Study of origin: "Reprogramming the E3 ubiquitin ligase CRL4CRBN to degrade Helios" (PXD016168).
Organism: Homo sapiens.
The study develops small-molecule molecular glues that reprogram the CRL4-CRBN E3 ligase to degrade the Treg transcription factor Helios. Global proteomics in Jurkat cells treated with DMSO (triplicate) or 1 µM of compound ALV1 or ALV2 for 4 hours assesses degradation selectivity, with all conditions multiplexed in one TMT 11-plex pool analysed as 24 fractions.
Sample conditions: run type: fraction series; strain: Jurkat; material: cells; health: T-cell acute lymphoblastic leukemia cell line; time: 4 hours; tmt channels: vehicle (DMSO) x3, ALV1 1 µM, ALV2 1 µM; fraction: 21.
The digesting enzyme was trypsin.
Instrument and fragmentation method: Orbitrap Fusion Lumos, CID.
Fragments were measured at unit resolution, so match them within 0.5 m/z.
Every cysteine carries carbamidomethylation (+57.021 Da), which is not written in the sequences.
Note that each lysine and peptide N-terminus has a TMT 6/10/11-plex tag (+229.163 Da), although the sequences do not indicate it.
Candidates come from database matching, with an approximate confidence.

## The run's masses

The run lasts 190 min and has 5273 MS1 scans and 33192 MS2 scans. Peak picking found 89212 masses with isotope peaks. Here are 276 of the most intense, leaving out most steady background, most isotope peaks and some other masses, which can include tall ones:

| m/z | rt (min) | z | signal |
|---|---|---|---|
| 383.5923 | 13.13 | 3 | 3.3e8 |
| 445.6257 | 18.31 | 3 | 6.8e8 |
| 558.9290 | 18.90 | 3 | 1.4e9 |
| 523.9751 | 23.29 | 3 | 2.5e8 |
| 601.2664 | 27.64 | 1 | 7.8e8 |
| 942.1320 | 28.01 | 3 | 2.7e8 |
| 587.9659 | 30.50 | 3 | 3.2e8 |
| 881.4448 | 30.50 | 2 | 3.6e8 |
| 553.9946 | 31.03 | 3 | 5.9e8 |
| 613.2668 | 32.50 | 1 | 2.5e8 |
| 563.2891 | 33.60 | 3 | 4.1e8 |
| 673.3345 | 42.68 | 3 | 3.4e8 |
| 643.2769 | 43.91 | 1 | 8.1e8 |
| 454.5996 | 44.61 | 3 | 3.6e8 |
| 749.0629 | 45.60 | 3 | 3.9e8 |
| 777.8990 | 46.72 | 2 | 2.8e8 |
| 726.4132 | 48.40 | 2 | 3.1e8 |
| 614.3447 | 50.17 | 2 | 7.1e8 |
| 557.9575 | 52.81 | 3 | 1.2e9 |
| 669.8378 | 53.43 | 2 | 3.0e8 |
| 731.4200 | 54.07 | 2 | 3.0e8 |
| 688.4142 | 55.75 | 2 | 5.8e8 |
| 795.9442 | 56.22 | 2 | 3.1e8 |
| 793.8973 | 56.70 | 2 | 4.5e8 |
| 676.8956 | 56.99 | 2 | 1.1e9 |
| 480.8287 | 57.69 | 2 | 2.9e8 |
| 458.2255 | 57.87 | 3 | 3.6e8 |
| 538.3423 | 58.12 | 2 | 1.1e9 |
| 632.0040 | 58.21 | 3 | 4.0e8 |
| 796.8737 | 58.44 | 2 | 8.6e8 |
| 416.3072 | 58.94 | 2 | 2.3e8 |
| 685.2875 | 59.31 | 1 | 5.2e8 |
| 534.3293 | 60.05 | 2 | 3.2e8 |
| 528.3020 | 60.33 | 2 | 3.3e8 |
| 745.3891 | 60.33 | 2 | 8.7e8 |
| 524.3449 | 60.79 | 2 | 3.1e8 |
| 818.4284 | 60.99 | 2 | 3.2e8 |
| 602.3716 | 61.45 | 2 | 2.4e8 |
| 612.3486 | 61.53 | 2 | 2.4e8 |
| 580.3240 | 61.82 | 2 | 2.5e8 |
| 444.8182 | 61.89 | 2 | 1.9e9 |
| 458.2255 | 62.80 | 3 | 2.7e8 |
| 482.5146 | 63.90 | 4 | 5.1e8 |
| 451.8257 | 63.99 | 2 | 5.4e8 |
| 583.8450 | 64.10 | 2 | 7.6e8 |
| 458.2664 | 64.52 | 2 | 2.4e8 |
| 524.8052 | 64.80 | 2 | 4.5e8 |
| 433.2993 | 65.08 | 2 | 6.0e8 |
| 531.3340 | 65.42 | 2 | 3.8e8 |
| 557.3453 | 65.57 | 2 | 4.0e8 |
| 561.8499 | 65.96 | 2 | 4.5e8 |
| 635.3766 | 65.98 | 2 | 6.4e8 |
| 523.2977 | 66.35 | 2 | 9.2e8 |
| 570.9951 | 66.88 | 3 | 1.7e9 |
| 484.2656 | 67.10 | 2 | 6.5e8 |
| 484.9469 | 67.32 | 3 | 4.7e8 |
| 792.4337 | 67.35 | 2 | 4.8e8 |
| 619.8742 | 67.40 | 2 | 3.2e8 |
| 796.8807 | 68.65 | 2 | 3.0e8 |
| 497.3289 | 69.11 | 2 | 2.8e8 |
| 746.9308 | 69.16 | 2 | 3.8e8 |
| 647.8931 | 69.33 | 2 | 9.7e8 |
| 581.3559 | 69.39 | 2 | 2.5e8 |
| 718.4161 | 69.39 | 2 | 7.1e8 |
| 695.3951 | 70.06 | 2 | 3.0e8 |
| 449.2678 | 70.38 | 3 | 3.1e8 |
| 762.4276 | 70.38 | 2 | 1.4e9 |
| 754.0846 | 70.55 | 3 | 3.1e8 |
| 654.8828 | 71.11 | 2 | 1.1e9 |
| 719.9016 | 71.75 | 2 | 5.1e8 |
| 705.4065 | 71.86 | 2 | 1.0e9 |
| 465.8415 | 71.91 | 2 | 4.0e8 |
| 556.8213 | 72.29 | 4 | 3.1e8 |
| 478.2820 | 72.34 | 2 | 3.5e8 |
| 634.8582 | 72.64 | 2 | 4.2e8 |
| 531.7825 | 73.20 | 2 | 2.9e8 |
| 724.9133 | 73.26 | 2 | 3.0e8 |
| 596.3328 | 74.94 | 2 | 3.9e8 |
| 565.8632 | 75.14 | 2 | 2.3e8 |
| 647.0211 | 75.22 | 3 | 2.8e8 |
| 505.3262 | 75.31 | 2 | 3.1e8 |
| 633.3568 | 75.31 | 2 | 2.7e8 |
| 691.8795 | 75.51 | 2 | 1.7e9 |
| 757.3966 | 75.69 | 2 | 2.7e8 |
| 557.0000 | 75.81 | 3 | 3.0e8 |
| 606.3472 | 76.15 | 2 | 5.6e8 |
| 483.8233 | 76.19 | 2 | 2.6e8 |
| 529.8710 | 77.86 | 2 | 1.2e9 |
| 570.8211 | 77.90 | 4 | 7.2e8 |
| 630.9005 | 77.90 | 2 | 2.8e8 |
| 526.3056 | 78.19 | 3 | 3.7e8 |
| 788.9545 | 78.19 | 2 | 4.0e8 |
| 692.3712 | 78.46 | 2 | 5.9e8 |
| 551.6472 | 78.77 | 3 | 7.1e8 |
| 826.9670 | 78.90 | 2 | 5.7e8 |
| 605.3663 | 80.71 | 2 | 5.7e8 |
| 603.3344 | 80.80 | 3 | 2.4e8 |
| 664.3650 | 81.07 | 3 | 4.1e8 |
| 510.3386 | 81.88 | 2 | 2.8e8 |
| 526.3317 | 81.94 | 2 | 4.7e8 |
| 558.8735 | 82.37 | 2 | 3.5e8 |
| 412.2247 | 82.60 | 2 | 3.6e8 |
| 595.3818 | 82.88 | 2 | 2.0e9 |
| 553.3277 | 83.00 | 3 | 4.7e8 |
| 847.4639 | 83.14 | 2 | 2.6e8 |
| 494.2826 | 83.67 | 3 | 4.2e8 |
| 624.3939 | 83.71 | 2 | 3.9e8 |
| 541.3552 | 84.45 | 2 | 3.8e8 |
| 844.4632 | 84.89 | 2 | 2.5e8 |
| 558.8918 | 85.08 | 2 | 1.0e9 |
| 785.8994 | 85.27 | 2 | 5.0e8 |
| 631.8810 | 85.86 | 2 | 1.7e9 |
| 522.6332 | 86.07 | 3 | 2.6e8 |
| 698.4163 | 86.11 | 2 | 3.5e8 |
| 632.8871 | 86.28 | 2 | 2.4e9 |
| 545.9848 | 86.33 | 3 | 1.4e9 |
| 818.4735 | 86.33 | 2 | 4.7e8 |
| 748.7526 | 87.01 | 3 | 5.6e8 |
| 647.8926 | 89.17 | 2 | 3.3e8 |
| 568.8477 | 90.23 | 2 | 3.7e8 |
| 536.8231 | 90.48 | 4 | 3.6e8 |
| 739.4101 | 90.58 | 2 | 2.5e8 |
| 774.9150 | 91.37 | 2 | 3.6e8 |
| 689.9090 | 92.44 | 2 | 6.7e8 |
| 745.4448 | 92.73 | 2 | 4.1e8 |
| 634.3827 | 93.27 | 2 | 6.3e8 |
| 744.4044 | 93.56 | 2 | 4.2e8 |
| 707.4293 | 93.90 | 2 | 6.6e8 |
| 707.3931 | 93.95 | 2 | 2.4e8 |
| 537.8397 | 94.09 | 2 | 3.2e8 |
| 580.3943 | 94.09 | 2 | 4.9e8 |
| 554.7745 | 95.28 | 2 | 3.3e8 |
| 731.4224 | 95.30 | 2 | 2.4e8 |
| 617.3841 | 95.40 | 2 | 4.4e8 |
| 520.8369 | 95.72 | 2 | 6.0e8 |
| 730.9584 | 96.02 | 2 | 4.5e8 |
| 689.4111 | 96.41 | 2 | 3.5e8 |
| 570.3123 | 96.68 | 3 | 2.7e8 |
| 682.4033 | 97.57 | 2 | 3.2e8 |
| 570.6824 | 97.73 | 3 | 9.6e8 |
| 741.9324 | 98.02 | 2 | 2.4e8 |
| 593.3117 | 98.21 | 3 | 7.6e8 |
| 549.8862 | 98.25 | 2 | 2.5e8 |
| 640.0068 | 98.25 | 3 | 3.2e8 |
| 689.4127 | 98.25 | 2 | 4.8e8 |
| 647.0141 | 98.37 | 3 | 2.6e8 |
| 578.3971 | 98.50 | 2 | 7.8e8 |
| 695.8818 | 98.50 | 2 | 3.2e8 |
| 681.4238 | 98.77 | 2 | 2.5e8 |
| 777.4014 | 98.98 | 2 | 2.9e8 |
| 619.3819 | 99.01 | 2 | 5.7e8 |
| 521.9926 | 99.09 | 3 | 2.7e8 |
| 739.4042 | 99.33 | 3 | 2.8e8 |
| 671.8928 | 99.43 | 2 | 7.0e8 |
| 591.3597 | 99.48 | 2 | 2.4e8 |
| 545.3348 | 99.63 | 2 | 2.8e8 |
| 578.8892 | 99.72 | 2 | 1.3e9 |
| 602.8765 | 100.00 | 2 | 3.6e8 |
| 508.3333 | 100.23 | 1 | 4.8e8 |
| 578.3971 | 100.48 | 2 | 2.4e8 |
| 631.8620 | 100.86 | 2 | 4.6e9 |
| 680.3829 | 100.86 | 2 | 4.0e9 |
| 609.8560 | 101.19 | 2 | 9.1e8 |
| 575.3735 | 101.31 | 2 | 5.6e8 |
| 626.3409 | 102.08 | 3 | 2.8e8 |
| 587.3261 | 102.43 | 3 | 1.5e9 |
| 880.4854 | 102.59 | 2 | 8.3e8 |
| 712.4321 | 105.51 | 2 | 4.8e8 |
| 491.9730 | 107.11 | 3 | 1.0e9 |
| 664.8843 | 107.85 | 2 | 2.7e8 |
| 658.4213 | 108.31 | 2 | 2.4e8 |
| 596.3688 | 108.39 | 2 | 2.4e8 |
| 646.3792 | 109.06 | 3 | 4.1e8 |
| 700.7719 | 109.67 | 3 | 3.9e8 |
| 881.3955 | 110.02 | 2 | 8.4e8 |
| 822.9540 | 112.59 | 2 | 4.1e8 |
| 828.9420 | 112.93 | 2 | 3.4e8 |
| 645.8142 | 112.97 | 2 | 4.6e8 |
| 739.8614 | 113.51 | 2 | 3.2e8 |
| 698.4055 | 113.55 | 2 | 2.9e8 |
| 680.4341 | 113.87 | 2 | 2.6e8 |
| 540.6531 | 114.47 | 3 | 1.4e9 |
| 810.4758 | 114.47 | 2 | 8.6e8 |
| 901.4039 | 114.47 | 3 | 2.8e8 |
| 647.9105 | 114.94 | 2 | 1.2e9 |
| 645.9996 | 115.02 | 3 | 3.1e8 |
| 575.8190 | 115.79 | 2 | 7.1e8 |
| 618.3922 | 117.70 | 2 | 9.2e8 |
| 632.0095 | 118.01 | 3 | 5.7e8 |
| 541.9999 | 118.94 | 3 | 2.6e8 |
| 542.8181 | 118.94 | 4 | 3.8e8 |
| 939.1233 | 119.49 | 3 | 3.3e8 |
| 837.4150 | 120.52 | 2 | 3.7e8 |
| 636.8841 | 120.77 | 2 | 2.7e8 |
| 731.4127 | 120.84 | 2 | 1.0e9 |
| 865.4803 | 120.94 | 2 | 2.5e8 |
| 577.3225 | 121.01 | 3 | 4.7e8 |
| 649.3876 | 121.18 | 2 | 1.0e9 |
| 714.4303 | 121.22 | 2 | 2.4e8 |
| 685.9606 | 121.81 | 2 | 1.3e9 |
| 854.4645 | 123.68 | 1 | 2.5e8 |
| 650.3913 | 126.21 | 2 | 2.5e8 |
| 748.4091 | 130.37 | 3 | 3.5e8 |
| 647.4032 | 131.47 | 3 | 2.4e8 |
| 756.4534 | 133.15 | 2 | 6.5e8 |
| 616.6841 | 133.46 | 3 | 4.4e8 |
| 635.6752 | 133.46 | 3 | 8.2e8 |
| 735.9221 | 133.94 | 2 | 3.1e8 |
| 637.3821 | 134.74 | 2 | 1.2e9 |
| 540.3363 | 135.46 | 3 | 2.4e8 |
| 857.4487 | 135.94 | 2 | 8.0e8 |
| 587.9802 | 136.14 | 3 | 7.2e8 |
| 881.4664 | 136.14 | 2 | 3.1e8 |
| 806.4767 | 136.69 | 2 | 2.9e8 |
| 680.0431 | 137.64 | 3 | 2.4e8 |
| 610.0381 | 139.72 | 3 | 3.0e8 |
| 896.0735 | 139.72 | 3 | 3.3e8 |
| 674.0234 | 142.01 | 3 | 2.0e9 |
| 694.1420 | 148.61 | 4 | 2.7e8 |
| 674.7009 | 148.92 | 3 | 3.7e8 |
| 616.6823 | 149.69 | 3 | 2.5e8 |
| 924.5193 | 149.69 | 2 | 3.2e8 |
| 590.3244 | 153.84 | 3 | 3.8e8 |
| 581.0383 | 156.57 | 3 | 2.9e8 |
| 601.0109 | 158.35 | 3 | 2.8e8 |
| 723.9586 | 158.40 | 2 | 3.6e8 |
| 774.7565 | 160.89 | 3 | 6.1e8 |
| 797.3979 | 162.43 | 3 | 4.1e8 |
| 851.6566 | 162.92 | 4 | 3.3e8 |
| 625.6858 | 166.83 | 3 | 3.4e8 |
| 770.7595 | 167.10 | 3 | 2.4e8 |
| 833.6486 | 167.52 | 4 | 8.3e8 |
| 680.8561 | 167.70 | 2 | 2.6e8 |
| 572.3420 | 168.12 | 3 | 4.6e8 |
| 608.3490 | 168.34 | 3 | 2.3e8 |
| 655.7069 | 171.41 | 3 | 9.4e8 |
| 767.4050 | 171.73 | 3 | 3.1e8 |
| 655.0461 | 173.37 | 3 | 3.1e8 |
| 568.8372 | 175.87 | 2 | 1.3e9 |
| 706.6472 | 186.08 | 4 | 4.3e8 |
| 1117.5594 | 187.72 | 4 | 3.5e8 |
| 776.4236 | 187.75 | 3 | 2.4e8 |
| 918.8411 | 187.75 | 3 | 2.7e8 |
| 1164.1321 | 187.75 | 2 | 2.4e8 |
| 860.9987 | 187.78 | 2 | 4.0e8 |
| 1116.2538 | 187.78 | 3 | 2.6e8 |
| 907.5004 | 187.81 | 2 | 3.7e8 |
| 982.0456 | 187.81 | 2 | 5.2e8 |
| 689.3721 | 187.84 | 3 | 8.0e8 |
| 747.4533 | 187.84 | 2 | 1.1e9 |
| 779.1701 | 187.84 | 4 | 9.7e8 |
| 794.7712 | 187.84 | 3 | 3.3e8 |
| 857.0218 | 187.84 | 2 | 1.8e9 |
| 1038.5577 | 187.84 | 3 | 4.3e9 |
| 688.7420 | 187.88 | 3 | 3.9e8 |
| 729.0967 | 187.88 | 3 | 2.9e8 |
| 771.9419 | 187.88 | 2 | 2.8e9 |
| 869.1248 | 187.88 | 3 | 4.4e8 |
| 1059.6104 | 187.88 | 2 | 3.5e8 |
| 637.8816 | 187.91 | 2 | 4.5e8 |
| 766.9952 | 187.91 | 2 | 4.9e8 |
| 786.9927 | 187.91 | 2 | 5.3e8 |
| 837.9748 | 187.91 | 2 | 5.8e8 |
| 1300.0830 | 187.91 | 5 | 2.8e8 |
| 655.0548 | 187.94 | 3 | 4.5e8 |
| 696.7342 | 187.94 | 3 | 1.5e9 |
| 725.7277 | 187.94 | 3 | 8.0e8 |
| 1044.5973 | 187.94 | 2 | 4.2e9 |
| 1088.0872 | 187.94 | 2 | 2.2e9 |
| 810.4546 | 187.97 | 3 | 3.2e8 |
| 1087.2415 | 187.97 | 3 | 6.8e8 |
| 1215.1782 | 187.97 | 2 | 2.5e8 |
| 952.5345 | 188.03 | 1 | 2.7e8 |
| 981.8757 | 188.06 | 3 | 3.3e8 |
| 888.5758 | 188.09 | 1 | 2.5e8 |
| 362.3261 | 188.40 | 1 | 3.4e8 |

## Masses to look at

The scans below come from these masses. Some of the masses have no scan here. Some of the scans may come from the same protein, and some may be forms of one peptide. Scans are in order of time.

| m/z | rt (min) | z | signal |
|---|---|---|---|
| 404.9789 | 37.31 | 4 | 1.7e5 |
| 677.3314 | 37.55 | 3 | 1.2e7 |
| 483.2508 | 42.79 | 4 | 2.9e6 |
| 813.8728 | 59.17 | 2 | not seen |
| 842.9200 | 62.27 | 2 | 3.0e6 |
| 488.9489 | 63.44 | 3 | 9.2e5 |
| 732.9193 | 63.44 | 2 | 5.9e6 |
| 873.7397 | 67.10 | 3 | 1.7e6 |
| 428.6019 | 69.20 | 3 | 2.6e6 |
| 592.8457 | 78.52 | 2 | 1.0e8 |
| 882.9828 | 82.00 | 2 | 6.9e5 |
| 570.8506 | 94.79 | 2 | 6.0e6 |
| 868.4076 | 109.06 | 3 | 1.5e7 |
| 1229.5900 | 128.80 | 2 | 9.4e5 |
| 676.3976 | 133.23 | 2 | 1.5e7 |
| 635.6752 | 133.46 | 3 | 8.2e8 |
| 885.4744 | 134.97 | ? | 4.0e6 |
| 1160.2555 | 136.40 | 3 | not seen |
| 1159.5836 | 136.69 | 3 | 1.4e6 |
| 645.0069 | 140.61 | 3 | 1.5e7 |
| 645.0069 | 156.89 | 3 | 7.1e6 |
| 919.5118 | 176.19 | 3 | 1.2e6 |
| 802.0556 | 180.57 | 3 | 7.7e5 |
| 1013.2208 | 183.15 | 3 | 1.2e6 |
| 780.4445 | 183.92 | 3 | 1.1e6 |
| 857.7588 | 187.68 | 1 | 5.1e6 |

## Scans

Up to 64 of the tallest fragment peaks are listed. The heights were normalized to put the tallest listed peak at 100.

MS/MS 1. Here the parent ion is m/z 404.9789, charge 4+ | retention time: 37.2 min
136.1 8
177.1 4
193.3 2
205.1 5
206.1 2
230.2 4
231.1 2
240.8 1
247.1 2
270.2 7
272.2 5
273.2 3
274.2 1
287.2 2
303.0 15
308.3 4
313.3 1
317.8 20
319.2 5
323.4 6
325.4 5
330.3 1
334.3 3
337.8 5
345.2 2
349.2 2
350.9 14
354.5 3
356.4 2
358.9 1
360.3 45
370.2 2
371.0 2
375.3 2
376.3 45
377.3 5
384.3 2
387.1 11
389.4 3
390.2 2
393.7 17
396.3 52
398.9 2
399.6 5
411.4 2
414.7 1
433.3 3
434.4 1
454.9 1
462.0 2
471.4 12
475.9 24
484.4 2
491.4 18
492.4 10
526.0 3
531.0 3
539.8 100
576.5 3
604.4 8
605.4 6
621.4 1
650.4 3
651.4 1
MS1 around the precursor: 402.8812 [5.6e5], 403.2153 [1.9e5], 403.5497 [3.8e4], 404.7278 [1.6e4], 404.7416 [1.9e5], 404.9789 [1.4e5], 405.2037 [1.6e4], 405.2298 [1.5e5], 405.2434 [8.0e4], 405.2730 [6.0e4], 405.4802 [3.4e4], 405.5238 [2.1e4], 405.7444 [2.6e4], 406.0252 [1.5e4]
Peptide call: LHGHFEQYK [95%]
Fragment ions:
  376.3 y1
  337.8 b4 2+
  475.9 b6 2+
  317.8 b6 3+
  539.8 b7 2+
  360.3 b7 3+
  650.4 y3-NH3
  136.1 Y immonium
  377.3 y1 iso1
  651.4 y3-NH3 iso1

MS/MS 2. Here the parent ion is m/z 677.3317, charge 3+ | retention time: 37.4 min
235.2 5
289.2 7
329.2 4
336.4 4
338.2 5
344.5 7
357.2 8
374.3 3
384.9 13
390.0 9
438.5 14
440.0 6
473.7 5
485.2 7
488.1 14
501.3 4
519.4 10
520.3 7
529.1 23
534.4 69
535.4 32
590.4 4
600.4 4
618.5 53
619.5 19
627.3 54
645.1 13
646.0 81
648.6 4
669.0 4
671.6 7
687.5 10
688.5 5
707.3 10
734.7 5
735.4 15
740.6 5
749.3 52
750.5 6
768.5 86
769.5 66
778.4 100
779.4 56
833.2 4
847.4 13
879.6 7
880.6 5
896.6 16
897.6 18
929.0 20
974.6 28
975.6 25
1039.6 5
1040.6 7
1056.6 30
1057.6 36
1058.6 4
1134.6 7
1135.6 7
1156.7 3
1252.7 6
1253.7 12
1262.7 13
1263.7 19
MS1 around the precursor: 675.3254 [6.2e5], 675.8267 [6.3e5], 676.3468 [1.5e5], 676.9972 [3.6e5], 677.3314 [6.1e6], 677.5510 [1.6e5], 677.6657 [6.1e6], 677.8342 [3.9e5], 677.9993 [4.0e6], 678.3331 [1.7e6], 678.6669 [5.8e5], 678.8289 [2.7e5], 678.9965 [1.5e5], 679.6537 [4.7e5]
Peptide call: DSSVCPVCQPHPVYR [99%]
Fragment ions:
  338.2 y2
  534.4 y4
  336.4 y5 2+
  768.5 y6
  384.9 y6 2+
  896.6 y7
  1056.6 y8
  529.1 y8 2+
  1252.7 y10
  627.3 y10 2+
  707.3 y11 2+
  519.4 b3
  618.5 b4
  778.4 b5
  390.0 b5 2+
  438.5 b6 2+
  974.6 b7
  488.1 b7 2+
  1134.6 b8
  1262.7 b9
  1039.6 y8-NH3
  501.3 b3-H2O
  600.4 b4-H2O
  590.4 a4
  535.4 y4 iso1
  619.5 b4 iso1
  779.4 b5 iso1

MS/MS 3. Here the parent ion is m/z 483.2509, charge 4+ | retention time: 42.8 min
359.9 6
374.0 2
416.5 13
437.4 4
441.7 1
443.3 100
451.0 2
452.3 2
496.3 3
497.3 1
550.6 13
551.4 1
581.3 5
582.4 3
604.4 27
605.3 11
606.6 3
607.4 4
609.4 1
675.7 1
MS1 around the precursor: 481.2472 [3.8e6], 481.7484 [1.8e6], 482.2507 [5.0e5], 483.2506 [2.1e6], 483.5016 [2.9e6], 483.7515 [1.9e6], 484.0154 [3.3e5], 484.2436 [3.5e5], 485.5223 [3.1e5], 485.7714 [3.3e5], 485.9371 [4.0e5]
Peptide call: VCDIRPEIHENYR [99%]
Fragment ions:
  581.3 y4
  416.5 y6 2+
  443.3 y10 3+
  604.4 b3
  550.6 b7 2+
  605.3 b3 iso1

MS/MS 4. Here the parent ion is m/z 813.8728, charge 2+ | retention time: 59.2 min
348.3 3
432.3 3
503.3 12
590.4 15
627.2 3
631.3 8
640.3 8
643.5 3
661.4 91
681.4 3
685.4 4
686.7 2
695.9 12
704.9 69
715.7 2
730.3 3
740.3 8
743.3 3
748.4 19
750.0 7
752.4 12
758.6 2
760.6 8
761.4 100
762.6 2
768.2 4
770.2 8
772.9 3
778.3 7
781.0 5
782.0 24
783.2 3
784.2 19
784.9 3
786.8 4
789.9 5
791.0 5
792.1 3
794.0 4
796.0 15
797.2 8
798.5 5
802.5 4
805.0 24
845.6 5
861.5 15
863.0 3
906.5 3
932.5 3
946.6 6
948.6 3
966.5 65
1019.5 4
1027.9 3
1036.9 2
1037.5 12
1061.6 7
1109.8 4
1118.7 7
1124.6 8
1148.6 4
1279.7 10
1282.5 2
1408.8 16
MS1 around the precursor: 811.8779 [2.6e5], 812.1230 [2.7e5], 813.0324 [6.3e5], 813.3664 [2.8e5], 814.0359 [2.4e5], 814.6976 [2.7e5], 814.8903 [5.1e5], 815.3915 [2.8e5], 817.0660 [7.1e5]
Peptide call: DSASAPSTDSMELS [99%]
Fragment ions:
  348.3 y3
  681.4 y6
  966.5 y9
  1037.5 y10
  1124.6 y11
  1282.5 y13
  432.3 b2
  503.3 b3
  590.4 b4
  661.4 b5
  758.6 b6
  845.6 b7
  946.6 b8
  1061.6 b9
  1148.6 b10
  1279.7 b11
  1408.8 b12
  1019.5 y10-H2O
  643.5 b5-H2O
  805.0 precursor-H2O 2+

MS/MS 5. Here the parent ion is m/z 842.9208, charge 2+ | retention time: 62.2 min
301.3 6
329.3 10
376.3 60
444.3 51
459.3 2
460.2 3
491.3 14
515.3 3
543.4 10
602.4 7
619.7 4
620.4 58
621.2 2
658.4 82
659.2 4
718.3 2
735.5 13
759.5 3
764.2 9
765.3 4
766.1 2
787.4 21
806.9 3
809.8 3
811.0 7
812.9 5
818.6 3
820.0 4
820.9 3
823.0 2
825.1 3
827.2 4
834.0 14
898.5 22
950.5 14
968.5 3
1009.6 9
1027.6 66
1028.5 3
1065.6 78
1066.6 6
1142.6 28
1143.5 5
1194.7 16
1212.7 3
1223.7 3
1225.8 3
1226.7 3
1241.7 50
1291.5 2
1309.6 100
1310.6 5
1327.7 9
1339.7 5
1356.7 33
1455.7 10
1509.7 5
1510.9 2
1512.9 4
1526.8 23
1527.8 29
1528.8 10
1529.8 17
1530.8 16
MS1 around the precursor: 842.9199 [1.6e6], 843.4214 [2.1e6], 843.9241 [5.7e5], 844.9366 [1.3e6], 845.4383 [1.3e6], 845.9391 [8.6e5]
Peptide call: VDVDEYDEN[+0.9840]K [99%]
Fragment ions:
  376.3 y1
  491.3 y2
  620.4 y3
  735.5 y4
  898.5 y5
  1027.6 y6
  1142.6 y7
  1241.7 y8
  1356.7 y9
  329.3 b1
  444.3 b2
  543.4 b3
  658.4 b4
  787.4 b5
  950.5 b6
  1065.6 b7
  1194.7 b8
  1309.6 b9
  602.4 y3-H2O
  718.3 y4-NH3
  1009.6 y6-H2O
  1223.7 y8-H2O
  1339.7 y9-NH3
  1291.5 b9-H2O
  301.3 a1
  515.3 a3
  759.5 a5
  834.0 precursor-H2O 2+
  1028.5 y6 iso1
  1066.6 b7 iso1
  1143.5 y7 iso1
  1310.6 b9 iso1

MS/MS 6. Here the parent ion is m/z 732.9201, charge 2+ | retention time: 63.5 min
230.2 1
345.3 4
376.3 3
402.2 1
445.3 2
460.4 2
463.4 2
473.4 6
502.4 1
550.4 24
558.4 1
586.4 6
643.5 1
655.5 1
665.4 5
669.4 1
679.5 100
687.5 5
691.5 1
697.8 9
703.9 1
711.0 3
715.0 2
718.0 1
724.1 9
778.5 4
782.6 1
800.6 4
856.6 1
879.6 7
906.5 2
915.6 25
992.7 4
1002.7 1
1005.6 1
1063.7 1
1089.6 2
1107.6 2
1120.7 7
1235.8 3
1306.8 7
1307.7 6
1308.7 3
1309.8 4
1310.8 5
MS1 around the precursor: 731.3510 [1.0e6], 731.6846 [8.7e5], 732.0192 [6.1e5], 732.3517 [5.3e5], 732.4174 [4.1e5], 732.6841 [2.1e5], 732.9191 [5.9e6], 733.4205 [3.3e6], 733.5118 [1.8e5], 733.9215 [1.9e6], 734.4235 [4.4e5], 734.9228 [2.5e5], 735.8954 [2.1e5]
Peptide call: DGALTLDSSK [99%]
Fragment ions:
  376.3 y1
  463.4 y2
  550.4 y3
  665.4 y4
  778.5 y5
  879.6 y6
  992.7 y7
  1120.7 y9
  345.3 b1
  402.2 b2
  473.4 b3
  586.4 b4
  687.5 b5
  800.6 b6
  915.6 b7
  1002.7 b8
  1089.6 b9
  782.6 b6-H2O
  724.1 precursor-H2O 2+

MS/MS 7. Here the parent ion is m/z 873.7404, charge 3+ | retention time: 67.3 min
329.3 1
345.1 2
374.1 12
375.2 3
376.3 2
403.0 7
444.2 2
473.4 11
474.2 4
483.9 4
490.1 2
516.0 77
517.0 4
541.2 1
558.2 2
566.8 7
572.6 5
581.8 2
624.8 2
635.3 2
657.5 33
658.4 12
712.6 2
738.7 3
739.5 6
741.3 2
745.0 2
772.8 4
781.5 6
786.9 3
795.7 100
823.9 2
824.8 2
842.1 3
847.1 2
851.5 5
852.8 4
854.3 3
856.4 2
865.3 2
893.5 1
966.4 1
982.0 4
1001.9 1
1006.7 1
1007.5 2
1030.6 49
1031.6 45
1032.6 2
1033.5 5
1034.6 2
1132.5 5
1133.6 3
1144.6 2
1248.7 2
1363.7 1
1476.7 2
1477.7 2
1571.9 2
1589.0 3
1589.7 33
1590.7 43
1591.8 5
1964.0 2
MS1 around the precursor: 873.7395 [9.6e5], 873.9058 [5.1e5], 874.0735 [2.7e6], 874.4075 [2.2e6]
Peptide call: EADDDEEVDDNIPEM[+15.9949]PSPK [90%]
Fragment ions:
  473.4 y2
  657.5 y4
  1030.6 y7
  516.0 y7 2+
  1033.5 b7
  1132.5 b8
  566.8 b8 2+
  1476.7 b11
  738.7 b11 2+
  1589.7 b12
  795.7 b12 2+
  982.0 b15 2+
  474.2 y2 iso1
  658.4 y4 iso1
  1034.6 b7 iso1
  1133.6 b8 iso1

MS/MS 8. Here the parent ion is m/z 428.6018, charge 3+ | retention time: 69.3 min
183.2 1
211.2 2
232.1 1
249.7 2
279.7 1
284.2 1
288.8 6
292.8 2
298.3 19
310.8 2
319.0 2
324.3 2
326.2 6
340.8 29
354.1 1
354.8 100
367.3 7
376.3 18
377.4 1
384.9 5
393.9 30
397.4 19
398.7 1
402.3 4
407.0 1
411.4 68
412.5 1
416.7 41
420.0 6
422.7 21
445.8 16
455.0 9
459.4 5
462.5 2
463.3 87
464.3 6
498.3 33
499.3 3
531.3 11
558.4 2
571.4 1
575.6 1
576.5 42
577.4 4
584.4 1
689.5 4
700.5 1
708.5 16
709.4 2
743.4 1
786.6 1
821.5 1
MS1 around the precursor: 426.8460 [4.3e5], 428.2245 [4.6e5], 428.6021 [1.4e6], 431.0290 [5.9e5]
Peptide call: HMPLLSK [99%]
Fragment ions:
  376.3 y1
  463.3 y2
  576.5 y3
  288.8 y3 2+
  689.5 y4
  786.6 y5
  393.9 y5 2+
  459.4 y6 2+
  367.3 b1
  498.3 b2
  249.7 b2 2+
  298.3 b3 2+
  708.5 b4
  354.8 b4 2+
  821.5 b5
  411.4 b5 2+
  455.0 b6 2+
  558.4 y3-H2O
  384.9 y5-H2O 2+
  402.3 b5-H2O 2+
  445.8 b6-H2O 2+
  422.7 precursor-H2O 3+
  377.4 y1 iso1
  464.3 y2 iso1
  499.3 b2 iso1
  709.4 b4 iso1

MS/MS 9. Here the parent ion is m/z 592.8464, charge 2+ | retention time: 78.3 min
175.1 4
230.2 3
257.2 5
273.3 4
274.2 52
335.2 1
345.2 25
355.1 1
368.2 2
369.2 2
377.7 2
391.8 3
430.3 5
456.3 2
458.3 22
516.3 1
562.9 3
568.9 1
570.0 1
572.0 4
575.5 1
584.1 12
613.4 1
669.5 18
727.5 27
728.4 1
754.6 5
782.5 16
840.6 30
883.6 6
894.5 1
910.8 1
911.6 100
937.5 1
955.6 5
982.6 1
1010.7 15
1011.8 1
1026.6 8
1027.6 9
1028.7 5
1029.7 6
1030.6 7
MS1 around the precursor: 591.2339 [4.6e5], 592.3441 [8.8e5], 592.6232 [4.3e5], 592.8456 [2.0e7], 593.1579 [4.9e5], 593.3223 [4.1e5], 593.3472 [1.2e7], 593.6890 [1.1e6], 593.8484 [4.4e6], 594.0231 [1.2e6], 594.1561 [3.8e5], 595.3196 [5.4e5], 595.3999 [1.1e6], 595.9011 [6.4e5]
Peptide call: DLPNIEVR [99%]
Fragment ions:
  175.1 y1
  274.2 y2
  727.5 y6
  840.6 y7
  345.2 b1
  458.3 b2
  669.5 b4
  782.5 b5
  911.6 b6
  1010.7 b7
  257.2 y2-NH3
  430.3 a2
  754.6 a5
  883.6 a6
  584.1 precursor-H2O 2+
  728.4 y6 iso1
  1011.8 b7 iso1

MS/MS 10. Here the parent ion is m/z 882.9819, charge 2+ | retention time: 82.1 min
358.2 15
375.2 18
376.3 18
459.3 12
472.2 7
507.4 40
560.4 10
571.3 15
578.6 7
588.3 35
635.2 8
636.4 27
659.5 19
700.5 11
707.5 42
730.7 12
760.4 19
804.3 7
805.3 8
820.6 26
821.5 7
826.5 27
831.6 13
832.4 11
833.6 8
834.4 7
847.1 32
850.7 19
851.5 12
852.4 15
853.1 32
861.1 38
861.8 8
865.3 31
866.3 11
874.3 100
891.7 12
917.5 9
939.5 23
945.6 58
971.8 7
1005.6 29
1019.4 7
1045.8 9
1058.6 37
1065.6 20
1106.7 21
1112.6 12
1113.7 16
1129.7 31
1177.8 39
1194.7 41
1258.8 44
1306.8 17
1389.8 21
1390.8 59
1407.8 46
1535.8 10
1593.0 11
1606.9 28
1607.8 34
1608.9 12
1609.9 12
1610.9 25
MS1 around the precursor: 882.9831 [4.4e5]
Peptide call: QTEATNAIAEMK [99%]
Fragment ions:
  376.3 y1
  507.4 y2
  636.4 y3
  707.5 y4
  820.6 y5
  891.7 y6
  1005.6 y7
  1106.7 y8
  1177.8 y9
  1306.8 y10
  1407.8 y11
  358.2 b1
  459.3 b2
  588.3 b3
  659.5 b4
  760.4 b5
  945.6 b7
  1058.6 b8
  1129.7 b9
  1258.8 b10
  1389.8 b11
  1390.8 y11-NH3
  571.3 b3-NH3
  1112.6 b9-NH3
  560.4 a3
  917.5 a7
  874.3 precursor-H2O 2+
  821.5 y5 iso1

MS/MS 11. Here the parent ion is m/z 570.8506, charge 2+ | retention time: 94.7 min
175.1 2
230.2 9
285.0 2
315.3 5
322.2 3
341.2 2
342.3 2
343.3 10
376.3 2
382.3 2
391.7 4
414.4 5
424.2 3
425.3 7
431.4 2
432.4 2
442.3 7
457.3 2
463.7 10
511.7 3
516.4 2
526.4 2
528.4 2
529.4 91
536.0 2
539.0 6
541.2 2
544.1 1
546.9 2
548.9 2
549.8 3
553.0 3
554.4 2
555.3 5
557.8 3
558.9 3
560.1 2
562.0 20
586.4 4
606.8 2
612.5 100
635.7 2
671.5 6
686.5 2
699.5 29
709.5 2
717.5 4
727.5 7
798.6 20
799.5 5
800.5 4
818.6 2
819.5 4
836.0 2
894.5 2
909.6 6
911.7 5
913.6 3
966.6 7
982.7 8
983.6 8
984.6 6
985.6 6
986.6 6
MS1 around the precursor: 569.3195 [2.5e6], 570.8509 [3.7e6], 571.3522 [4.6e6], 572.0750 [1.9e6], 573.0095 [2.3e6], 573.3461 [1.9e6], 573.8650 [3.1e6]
Peptide call: LAN[+0.9840]GLPLGR [99%]
Fragment ions:
  442.3 y4
  612.5 y6
  727.5 y7
  798.6 y8
  343.3 b1
  414.4 b2
  529.4 b3
  586.4 b4
  699.5 b5
  909.6 b7
  966.6 b8
  425.3 y4-NH3
  315.3 a1
  671.5 a5
  562.0 precursor-H2O 2+
  799.5 y8 iso1

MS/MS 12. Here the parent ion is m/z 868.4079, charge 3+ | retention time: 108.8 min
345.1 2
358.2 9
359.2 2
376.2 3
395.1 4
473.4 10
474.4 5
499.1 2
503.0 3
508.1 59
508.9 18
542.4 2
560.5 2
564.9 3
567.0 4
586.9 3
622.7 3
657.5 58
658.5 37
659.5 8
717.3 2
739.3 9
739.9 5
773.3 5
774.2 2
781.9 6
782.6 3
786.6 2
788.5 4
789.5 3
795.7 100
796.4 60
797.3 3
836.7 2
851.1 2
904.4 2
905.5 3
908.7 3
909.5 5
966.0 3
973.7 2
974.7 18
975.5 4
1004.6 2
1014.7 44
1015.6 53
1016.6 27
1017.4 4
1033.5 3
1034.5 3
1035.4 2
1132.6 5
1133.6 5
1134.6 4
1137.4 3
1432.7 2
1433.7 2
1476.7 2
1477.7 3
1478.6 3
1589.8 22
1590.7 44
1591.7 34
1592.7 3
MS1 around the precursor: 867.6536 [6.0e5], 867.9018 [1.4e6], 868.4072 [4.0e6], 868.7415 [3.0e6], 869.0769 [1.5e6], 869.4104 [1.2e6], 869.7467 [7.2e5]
Relative to scan 7, the neutral mass is about 16.00 Da lighter. Recurring here: that scan's b7, b8, b11, b12, b12 2+, y2 and y4. Shifted by that mass, divided by the ion's charge: that scan's y7 to 1014.7, y7 2+ to 508.1.
Peptide call: EADDDEEVDDNIPEMPSPK [99%]
Fragment ions:
  376.2 y1
  473.4 y2
  560.5 y3
  657.5 y4
  788.5 y5
  1014.7 y7
  508.1 y7 2+
  904.4 b6
  1033.5 b7
  1132.6 b8
  1476.7 b11
  739.3 b11 2+
  1589.8 b12
  795.7 b12 2+
  542.4 y3-H2O

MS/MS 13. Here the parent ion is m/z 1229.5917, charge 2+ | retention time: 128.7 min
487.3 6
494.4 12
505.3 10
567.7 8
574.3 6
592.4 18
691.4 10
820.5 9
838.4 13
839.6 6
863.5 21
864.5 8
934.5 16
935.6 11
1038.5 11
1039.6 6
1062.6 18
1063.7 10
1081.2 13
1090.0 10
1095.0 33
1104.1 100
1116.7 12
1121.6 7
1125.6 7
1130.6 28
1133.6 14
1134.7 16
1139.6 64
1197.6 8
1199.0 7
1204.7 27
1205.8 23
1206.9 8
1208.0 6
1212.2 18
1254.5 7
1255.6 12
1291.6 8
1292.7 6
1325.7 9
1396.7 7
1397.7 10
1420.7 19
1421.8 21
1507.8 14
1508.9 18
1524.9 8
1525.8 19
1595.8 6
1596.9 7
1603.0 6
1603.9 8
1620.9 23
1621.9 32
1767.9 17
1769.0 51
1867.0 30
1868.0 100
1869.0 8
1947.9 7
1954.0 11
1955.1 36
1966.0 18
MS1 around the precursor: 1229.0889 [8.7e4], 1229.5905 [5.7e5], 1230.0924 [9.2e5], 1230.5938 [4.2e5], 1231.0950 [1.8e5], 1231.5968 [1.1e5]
Peptide call: YTPSGQAGAAASESLFVSN[+0.9840]HAY [80%]; else something unlisted [20%]
Fragment ions:
  505.3 y4
  592.4 y5
  691.4 y6
  838.4 y7
  1038.5 y9
  1254.5 y11
  1325.7 y12
  1396.7 y13
  1524.9 y15
  1595.8 y16
  1868.0 y19
  494.4 b2
  863.5 b6
  934.5 b7
  1062.6 b9
  1133.6 b10
  1204.7 b11
  1291.6 b12
  1420.7 b13
  1507.8 b14
  1620.9 b15
  1767.9 b16
  1867.0 b17
  1954.0 b18
  487.3 y4-H2O
  574.3 y5-H2O
  820.5 y7-H2O
  1947.9 y20-NH3
  1116.7 b10-NH3
  1603.0 b15-H2O
  1603.9 b15-NH3
  864.5 b6 iso1
  935.6 b7 iso1
  1039.6 y9 iso1
  1063.7 b9 iso1
  1205.8 b11 iso1
  1292.7 b12 iso1
  1869.0 y19 iso1

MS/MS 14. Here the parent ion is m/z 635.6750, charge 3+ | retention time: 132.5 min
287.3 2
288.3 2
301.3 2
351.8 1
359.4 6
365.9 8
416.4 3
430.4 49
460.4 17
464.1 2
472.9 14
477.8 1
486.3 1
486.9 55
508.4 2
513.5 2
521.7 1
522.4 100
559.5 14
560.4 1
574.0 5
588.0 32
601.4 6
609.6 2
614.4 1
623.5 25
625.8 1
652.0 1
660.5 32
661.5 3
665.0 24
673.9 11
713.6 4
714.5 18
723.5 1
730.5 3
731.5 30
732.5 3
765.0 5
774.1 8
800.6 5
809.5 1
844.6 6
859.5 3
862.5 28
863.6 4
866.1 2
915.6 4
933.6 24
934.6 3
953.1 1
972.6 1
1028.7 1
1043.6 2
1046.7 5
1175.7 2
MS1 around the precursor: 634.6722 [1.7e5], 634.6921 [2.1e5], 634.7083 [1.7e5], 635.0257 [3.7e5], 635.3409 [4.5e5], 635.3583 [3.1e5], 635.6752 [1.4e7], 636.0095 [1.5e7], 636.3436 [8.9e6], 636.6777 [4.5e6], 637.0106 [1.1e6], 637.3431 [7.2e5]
Peptide call: FSHEEIAMATVTALR [99%]
Fragment ions:
  359.4 y3
  460.4 y4
  559.5 y5
  660.5 y6
  731.5 y7
  862.5 y8
  933.6 y9
  1046.7 y10
  1175.7 y11
  601.4 b3
  301.3 b3 2+
  730.5 b4
  365.9 b4 2+
  859.5 b5
  430.4 b5 2+
  486.9 b6 2+
  1043.6 b7
  522.4 b7 2+
  588.0 b8 2+
  623.5 b9 2+
  673.9 b10 2+
  774.1 b12 2+
  844.6 y8-H2O
  915.6 y9-H2O
  665.0 b10-H2O 2+
  800.6 b13-H2O 2+
  714.5 y7-NH3 or b11-H2O 2+
  560.4 y5 iso1
  661.5 y6 iso1
  732.5 y7 iso1
  863.6 y8 iso1
  934.6 y9 iso1

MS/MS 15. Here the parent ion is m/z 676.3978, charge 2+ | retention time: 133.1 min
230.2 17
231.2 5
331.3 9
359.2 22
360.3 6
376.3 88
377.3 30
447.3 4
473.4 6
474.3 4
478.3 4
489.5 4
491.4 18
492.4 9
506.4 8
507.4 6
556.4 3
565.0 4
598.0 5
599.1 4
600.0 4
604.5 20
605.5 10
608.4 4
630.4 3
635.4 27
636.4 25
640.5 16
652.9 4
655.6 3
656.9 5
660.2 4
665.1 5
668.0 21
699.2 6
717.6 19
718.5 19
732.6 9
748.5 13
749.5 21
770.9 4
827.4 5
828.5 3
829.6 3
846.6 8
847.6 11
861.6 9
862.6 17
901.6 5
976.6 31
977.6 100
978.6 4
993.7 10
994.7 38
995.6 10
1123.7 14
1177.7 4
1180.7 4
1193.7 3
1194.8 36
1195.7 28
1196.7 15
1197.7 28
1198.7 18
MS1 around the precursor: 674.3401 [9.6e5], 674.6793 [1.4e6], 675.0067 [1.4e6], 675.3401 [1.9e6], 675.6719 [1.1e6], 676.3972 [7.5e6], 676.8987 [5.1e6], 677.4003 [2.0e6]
Peptide call: EFELLDK [99%]
Fragment ions:
  376.3 y1
  491.4 y2
  604.5 y3
  717.6 y4
  846.6 y5
  993.7 y6
  506.4 b2
  635.4 b3
  748.5 b4
  861.6 b5
  976.6 b6
  473.4 y2-H2O
  829.6 y5-NH3
  331.3 a1
  478.3 a2
  377.3 y1 iso1
  605.5 y3 iso1

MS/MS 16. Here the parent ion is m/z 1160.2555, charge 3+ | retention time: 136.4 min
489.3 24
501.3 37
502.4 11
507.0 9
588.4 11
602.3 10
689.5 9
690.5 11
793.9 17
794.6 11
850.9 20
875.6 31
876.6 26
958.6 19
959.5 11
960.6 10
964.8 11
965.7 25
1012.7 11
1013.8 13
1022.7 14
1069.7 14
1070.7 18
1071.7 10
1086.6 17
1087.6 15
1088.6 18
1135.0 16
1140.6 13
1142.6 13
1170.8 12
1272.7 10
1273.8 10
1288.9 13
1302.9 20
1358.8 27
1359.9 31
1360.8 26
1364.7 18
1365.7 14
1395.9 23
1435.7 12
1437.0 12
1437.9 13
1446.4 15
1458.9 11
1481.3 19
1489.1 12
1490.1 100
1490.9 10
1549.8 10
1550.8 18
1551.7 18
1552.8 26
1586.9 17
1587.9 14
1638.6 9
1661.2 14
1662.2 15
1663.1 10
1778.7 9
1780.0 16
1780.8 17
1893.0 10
Peptide call: VGDSPCLGAGGYADNDIGAVSTTGHGESILK picked at isotope +2 [95%]
Fragment ions:
  489.3 y2
  689.5 y4
  875.6 y6
  1012.7 y7
  507.0 y7 2+
  1069.7 y8
  1170.8 y9
  1358.8 y11
  964.8 y17 2+
  1489.1 y28 2+
  501.3 b3
  588.4 b4
  958.6 b7
  1086.6 b9
  1549.8 b14
  1778.7 b16
  502.4 b3 iso1
  959.5 b7 iso1

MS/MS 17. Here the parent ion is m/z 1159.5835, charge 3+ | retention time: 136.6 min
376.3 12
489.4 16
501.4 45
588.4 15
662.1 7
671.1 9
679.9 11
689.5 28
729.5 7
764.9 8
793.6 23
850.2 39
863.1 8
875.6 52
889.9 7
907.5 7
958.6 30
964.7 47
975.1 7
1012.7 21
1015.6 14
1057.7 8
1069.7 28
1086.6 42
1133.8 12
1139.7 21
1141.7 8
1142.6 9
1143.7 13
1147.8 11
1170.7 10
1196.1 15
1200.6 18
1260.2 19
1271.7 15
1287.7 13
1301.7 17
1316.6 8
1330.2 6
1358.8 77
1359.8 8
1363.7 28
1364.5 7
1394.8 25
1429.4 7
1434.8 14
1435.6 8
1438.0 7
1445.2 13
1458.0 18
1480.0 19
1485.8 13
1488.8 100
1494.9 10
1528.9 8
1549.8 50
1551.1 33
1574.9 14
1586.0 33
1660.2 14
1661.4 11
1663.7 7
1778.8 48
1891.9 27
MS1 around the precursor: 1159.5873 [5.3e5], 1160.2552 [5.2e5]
Peptide call: VGDSPCLGAGGYADNDIGAVSTTGHGESILK [99%]
Fragment ions:
  376.3 y1
  489.4 y2
  689.5 y4
  875.6 y6
  1012.7 y7
  1069.7 y8
  1170.7 y9
  1271.7 y10
  1358.8 y11
  679.9 y11 2+
  1458.0 y12
  729.5 y12 2+
  1528.9 y13
  764.9 y13 2+
  1586.0 y14
  793.6 y14 2+
  850.2 y15 2+
  907.5 y16 2+
  964.7 y17 2+
  1057.7 y19 2+
  1260.2 y24 2+
  1316.6 y25 2+
  1445.2 y27 2+
  1488.8 y28 2+
  1574.9 y30 2+
  501.4 b3
  588.4 b4
  958.6 b7
  1015.6 b8
  1086.6 b9
  1143.7 b10
  1200.6 b11
  1363.7 b12
  1434.8 b13
  1549.8 b14
  1663.7 b15
  1778.8 b16
  889.9 b16 2+
  1891.9 b17
  975.1 b18 2+
  1301.7 b25 2+
  1330.2 b26 2+
  1394.8 b27 2+
  1494.9 b29 2+
  1551.1 b30 2+
  1480.0 y28-H2O 2+
  1429.4 b28-H2O 2+
  1485.8 b29-H2O 2+
  1359.8 y11 iso1
  1364.5 b12 iso1
  1435.6 b13 iso1

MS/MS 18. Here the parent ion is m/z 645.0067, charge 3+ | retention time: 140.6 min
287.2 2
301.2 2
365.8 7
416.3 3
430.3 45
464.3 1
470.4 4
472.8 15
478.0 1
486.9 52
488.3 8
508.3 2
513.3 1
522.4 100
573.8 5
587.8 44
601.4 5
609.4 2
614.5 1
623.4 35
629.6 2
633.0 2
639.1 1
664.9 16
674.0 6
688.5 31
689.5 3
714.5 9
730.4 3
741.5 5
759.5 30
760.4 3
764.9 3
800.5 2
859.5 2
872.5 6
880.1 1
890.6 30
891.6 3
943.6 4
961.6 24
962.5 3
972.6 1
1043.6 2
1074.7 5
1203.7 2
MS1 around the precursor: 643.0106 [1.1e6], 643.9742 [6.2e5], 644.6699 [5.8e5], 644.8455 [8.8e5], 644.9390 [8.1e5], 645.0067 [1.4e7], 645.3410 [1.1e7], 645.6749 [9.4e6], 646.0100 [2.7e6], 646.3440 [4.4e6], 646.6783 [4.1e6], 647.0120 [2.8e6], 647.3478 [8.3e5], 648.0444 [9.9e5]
Compared with scan 14, this peptide measures about 28.00 Da heavier. The peaks in common include scan 14's b5, b5 2+, b6 2+, b7, b7 2+, b8 2+, b9 2+ and b10 2+. Moved by the same mass: scan 14's y4 to 488.3, y6 to 688.5, y7 to 759.5, y8 to 890.6, y9 to 961.6.
Peptide call: FSHEEIAMATVT[+27.9949]ALR [80%]; else FSHEEIAMAT[+27.9949]VTALR [5%]; else something unlisted [15%]
The fragments leave the site open.
Fragment ions under the best match:
  488.3 y4
  688.5 y6
  759.5 y7
  890.6 y8
  961.6 y9
  1074.7 y10
  1203.7 y11
  464.3 b2
  601.4 b3
  730.4 b4
  365.8 b4 2+
  859.5 b5
  430.3 b5 2+
  972.6 b6
  486.9 b6 2+
  1043.6 b7
  522.4 b7 2+
  587.8 b8 2+
  623.4 b9 2+
  674.0 b10 2+
  470.4 y4-H2O
  741.5 y7-H2O
  872.5 y8-H2O
  943.6 y9-H2O
  664.9 b10-H2O 2+
  714.5 b11-H2O 2+
  689.5 y6 iso1
  760.4 y7 iso1
  891.6 y8 iso1
  962.5 y9 iso1

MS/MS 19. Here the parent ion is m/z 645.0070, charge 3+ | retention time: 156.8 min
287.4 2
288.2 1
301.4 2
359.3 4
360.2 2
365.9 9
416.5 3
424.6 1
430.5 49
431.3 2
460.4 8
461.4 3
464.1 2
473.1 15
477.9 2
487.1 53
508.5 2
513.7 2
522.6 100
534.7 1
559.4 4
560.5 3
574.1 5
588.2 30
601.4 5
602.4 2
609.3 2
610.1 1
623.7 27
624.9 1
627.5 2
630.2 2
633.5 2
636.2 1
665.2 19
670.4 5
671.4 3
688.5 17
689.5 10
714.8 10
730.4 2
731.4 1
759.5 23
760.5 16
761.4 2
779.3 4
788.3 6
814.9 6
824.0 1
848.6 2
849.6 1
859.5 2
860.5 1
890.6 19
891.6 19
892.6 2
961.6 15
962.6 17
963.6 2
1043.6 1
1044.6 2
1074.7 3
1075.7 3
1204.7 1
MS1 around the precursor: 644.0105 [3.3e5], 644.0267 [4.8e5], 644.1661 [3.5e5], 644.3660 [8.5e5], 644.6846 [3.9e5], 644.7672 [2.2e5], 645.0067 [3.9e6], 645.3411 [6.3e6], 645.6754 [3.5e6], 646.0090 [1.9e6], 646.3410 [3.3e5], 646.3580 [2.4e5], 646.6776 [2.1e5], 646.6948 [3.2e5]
Against scan 14, the neutral mass is about 28.00 Da heavier. The peaks in common include that scan's b6 2+, b7, b7 2+, b8 2+, b9 2+, y3, y4 and y5. Shifted by that mass: that scan's y6 to 688.5, y7 to 759.5, y8 to 890.6, y9 to 961.6, y10 to 1074.7.
Peptide call: FSHEEIAMAT[+27.9949]VTALR [90%]
Fragment ions:
  359.3 y3
  460.4 y4
  559.4 y5
  688.5 y6
  759.5 y7
  890.6 y8
  961.6 y9
  1074.7 y10
  601.4 b3
  301.4 b3 2+
  365.9 b4 2+
  859.5 b5
  430.5 b5 2+
  487.1 b6 2+
  1043.6 b7
  522.6 b7 2+
  588.2 b8 2+
  623.7 b9 2+
  670.4 y6-H2O
  461.4 y4 iso1
  860.5 b5 iso1

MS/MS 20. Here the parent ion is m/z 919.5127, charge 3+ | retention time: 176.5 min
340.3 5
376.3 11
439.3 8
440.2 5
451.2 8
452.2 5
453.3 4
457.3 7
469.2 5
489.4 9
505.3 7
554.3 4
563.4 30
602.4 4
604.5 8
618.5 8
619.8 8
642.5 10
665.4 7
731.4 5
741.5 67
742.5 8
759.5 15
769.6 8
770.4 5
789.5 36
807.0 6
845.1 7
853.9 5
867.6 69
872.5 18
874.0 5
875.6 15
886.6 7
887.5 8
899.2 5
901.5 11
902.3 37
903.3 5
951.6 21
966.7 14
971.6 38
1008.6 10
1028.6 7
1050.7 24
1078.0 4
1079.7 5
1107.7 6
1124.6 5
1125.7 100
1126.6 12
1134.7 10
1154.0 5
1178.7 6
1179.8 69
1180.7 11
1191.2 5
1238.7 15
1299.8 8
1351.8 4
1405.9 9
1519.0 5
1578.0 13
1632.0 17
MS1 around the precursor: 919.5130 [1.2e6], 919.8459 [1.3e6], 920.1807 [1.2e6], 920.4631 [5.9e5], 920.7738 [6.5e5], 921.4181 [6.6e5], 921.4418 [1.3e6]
Peptide call: QNGIVPIVEPEILPDGDHDLK [99%]
Fragment ions:
  376.3 y1
  489.4 y2
  604.5 y3
  457.3 y6 2+
  1028.6 y7
  1125.7 y8
  563.4 y8 2+
  1238.7 y9
  619.8 y9 2+
  1351.8 y10
  1578.0 y12
  789.5 y12 2+
  853.9 y13 2+
  642.5 b4
  951.6 b7
  1050.7 b8
  1179.8 b9
  1405.9 b11
  1519.0 b12
  1632.0 b13
  845.1 y13-H2O 2+
  741.5 y4 or b5
  1008.6 y16 2+ or b17 2+
  1126.6 y8 iso1
  1180.7 b9 iso1

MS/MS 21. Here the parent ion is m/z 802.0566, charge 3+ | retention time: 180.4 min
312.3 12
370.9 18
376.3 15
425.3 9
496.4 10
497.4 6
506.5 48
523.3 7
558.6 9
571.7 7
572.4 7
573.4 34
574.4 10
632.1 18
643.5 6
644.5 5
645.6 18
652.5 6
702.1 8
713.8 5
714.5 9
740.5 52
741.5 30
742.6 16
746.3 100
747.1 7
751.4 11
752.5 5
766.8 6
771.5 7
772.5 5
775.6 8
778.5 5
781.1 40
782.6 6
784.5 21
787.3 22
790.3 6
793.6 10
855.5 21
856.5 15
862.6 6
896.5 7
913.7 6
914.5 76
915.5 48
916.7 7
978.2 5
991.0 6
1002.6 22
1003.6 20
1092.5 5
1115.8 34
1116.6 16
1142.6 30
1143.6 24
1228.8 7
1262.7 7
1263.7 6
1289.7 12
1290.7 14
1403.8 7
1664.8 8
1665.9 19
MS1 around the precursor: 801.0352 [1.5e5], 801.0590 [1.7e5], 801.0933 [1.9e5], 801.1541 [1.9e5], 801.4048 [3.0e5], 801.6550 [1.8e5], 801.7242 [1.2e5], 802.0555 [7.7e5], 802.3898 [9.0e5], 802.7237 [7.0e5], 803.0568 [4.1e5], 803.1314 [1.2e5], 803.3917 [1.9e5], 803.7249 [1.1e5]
Peptide call: DVEPEDPMFLM[+15.9949]DPFAIHR [99%]
Fragment ions:
  312.3 y2
  425.3 y3
  496.4 y4
  643.5 y5
  740.5 y6
  370.9 y6 2+
  855.5 y7
  1002.6 y8
  558.6 y9 2+
  1262.7 y10
  632.1 y10 2+
  746.3 y12 2+
  573.4 b3
  914.5 b6
  506.5 b7 2+
  1142.6 b8
  1289.7 b9
  645.6 b9 2+
  702.1 b10 2+
  775.6 b11 2+
  1664.8 b12
  1115.8 b17 2+
  652.5 b4-H2O
  896.5 b6-H2O
  771.5 a5
  574.4 b3 iso1
  741.5 y6 iso1
  856.5 y7 iso1
  915.5 b6 iso1
  1143.6 b8 iso1
  1263.7 y10 iso1

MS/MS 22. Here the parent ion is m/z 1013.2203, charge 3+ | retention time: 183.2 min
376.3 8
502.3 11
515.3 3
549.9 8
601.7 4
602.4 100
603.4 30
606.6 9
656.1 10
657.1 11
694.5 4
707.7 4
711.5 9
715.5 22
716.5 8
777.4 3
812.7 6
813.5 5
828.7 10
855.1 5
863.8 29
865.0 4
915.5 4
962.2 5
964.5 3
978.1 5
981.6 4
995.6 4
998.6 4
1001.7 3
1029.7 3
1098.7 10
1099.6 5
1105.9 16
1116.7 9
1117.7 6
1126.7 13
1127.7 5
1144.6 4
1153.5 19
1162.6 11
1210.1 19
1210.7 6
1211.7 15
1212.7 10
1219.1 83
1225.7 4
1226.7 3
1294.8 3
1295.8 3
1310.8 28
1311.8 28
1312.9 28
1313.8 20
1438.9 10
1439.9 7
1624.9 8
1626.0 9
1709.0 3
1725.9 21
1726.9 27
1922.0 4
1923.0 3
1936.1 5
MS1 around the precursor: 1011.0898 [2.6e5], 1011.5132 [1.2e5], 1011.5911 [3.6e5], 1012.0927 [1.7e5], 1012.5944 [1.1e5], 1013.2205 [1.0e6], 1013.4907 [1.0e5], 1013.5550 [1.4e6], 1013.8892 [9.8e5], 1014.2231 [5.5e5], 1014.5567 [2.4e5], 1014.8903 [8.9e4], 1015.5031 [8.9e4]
Peptide call: NSAPEQELLVQDATPVSNSLLPEK [99%]
Fragment ions:
  376.3 y1
  602.4 y3
  715.5 y4
  828.7 y5
  915.5 y6
  1029.7 y7
  515.3 y7 2+
  1116.7 y8
  1312.9 y10
  657.1 y10 2+
  707.7 y11 2+
  502.3 b3
  1098.7 b8
  1211.7 b9
  606.6 b9 2+
  1310.8 b10
  656.1 b10 2+
  1438.9 b11
  777.4 b12 2+
  1624.9 b13
  1725.9 b14
  863.8 b14 2+
  1922.0 b16
  1105.9 b19 2+
  1162.6 b20 2+
  1219.1 b21 2+
  1294.8 y10-H2O
  711.5 b5-NH3
  1709.0 b14-NH3
  603.4 y3 iso1
  716.5 y4 iso1
  1099.6 b8 iso1
  1117.7 y8 iso1
  1212.7 b9 iso1
  1311.8 b10 iso1
  1313.8 y10 iso1
  1439.9 b11 iso1
  1626.0 b13 iso1
  1726.9 b14 iso1
  1923.0 b16 iso1

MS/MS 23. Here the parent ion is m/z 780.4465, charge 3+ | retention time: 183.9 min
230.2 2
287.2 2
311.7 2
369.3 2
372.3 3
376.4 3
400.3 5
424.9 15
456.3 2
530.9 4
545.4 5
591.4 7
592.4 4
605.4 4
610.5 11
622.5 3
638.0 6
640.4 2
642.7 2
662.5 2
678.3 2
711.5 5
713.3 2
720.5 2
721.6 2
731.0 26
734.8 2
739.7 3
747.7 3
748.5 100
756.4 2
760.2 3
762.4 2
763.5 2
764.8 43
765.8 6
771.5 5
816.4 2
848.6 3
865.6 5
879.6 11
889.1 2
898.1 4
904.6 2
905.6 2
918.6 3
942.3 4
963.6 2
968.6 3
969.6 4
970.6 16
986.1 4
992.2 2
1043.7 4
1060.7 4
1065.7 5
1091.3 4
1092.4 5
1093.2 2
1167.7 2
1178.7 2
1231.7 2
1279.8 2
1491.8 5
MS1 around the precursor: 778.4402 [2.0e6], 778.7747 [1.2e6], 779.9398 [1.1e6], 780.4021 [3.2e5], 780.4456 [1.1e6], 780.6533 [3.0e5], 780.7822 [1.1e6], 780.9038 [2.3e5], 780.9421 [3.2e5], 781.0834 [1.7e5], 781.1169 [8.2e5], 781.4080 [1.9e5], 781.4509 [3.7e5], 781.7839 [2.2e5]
Peptide call: GLPLPGDGEITPDLLPRPPR [99%]
Fragment ions:
  369.3 y3
  622.5 y5
  311.7 y5 2+
  848.6 y7
  424.9 y7 2+
  1060.7 y9
  530.9 y9 2+
  638.0 y11 2+
  731.0 y13 2+
  865.6 y16 2+
  970.6 y18 2+
  400.3 b2
  610.5 b4
  764.8 b6
  879.6 b7
  1065.7 b9
  1178.7 b10
  1279.8 b11
  1491.8 b13
  986.1 b17 2+
  605.4 y5-NH3
  1043.7 y9-NH3
  918.6 b8-H2O
  372.3 a2
  765.8 b6 iso1

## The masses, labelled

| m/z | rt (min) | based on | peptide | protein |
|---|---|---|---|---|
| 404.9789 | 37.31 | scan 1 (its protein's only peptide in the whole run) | LHGHFEQYK | TBC1D2B (rests on one peptide) |
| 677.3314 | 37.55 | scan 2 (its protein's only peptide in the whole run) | DSSVCPVCQPHPVYR | TOP3A (rests on one peptide) |
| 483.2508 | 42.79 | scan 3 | VCDIRPEIHENYR | ATP6V1G1 |
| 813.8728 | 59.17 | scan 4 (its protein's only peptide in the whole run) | DSASAPSTDSMELS | CAND2 (rests on one peptide) |
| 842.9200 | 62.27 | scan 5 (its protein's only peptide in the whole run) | VDVDEYDEN[+0.9840]K | ARPC5 (rests on one peptide) |
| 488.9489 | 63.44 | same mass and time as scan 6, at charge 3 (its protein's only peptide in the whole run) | DGALTLDSSK | METTL18 (rests on one peptide) |
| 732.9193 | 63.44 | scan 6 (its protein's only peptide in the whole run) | DGALTLDSSK | METTL18 (rests on one peptide) |
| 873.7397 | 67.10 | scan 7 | EADDDEEVDDNIPEM[+15.9949]PSPK | DNMT1 |
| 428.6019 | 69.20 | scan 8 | HMPLLSK | KDM2B |
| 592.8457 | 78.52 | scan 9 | DLPNIEVR | DNMT1 |
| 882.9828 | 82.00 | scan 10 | QTEATNAIAEMK | KDM2B |
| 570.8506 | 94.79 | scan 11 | LAN[+0.9840]GLPLGR | POLR3E |
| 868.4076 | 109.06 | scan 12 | EADDDEEVDDNIPEMPSPK | DNMT1 |
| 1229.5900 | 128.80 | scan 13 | YTPSGQAGAAASESLFVSN[+0.9840]HAY (uncertain) | ALDOA, if the peptide is right |
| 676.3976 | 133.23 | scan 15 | EFELLDK | ERCC5 |
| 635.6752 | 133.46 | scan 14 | FSHEEIAMATVTALR | ALDOA |
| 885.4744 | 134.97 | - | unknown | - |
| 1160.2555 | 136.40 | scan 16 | VGDSPCLGAGGYADNDIGAVSTTGHGESILK picked at isotope +2 | ASRGL1 |
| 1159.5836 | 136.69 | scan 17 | VGDSPCLGAGGYADNDIGAVSTTGHGESILK | ASRGL1 |
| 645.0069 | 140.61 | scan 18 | FSHEEIAMATVT[+27.9949]ALR (site uncertain) | ALDOA |
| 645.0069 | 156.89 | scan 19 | FSHEEIAMAT[+27.9949]VTALR | ALDOA |
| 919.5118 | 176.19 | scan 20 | QNGIVPIVEPEILPDGDHDLK | ALDOA (or a close relative) |
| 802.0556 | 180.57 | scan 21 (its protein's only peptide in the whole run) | DVEPEDPMFLM[+15.9949]DPFAIHR | MLF2 (rests on one peptide) |
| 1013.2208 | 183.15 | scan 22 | NSAPEQELLVQDATPVSNSLLPEK | GFOD1 |
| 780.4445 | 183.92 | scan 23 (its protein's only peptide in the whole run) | GLPLPGDGEITPDLLPRPPR | SPHK2 (rests on one peptide) |
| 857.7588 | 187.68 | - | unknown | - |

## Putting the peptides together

- Scans 7, 9 and 12: 2 peptides of DNA (cytosine-5)-methyltransferase 1 (DNMT1, P26358). These scans cover residues 698-716 and 1438-1445 of its 1616 residues.
- Scans 8 and 10: 2 peptides of Lysine-specific demethylase 2B (KDM2B, Q8NHM5). These scans cover residues 211-222 and 1236-1242 of its 1336 residues.
- Scans 14, 18, 19 and 20: 2 peptides of Fructose-bisphosphate aldolase A (ALDOA, P04075). These scans cover residues 180-200 and 244-258 of its 364 residues. 1 of the peptides could also come from a close relative. Scan 13 may belong here too.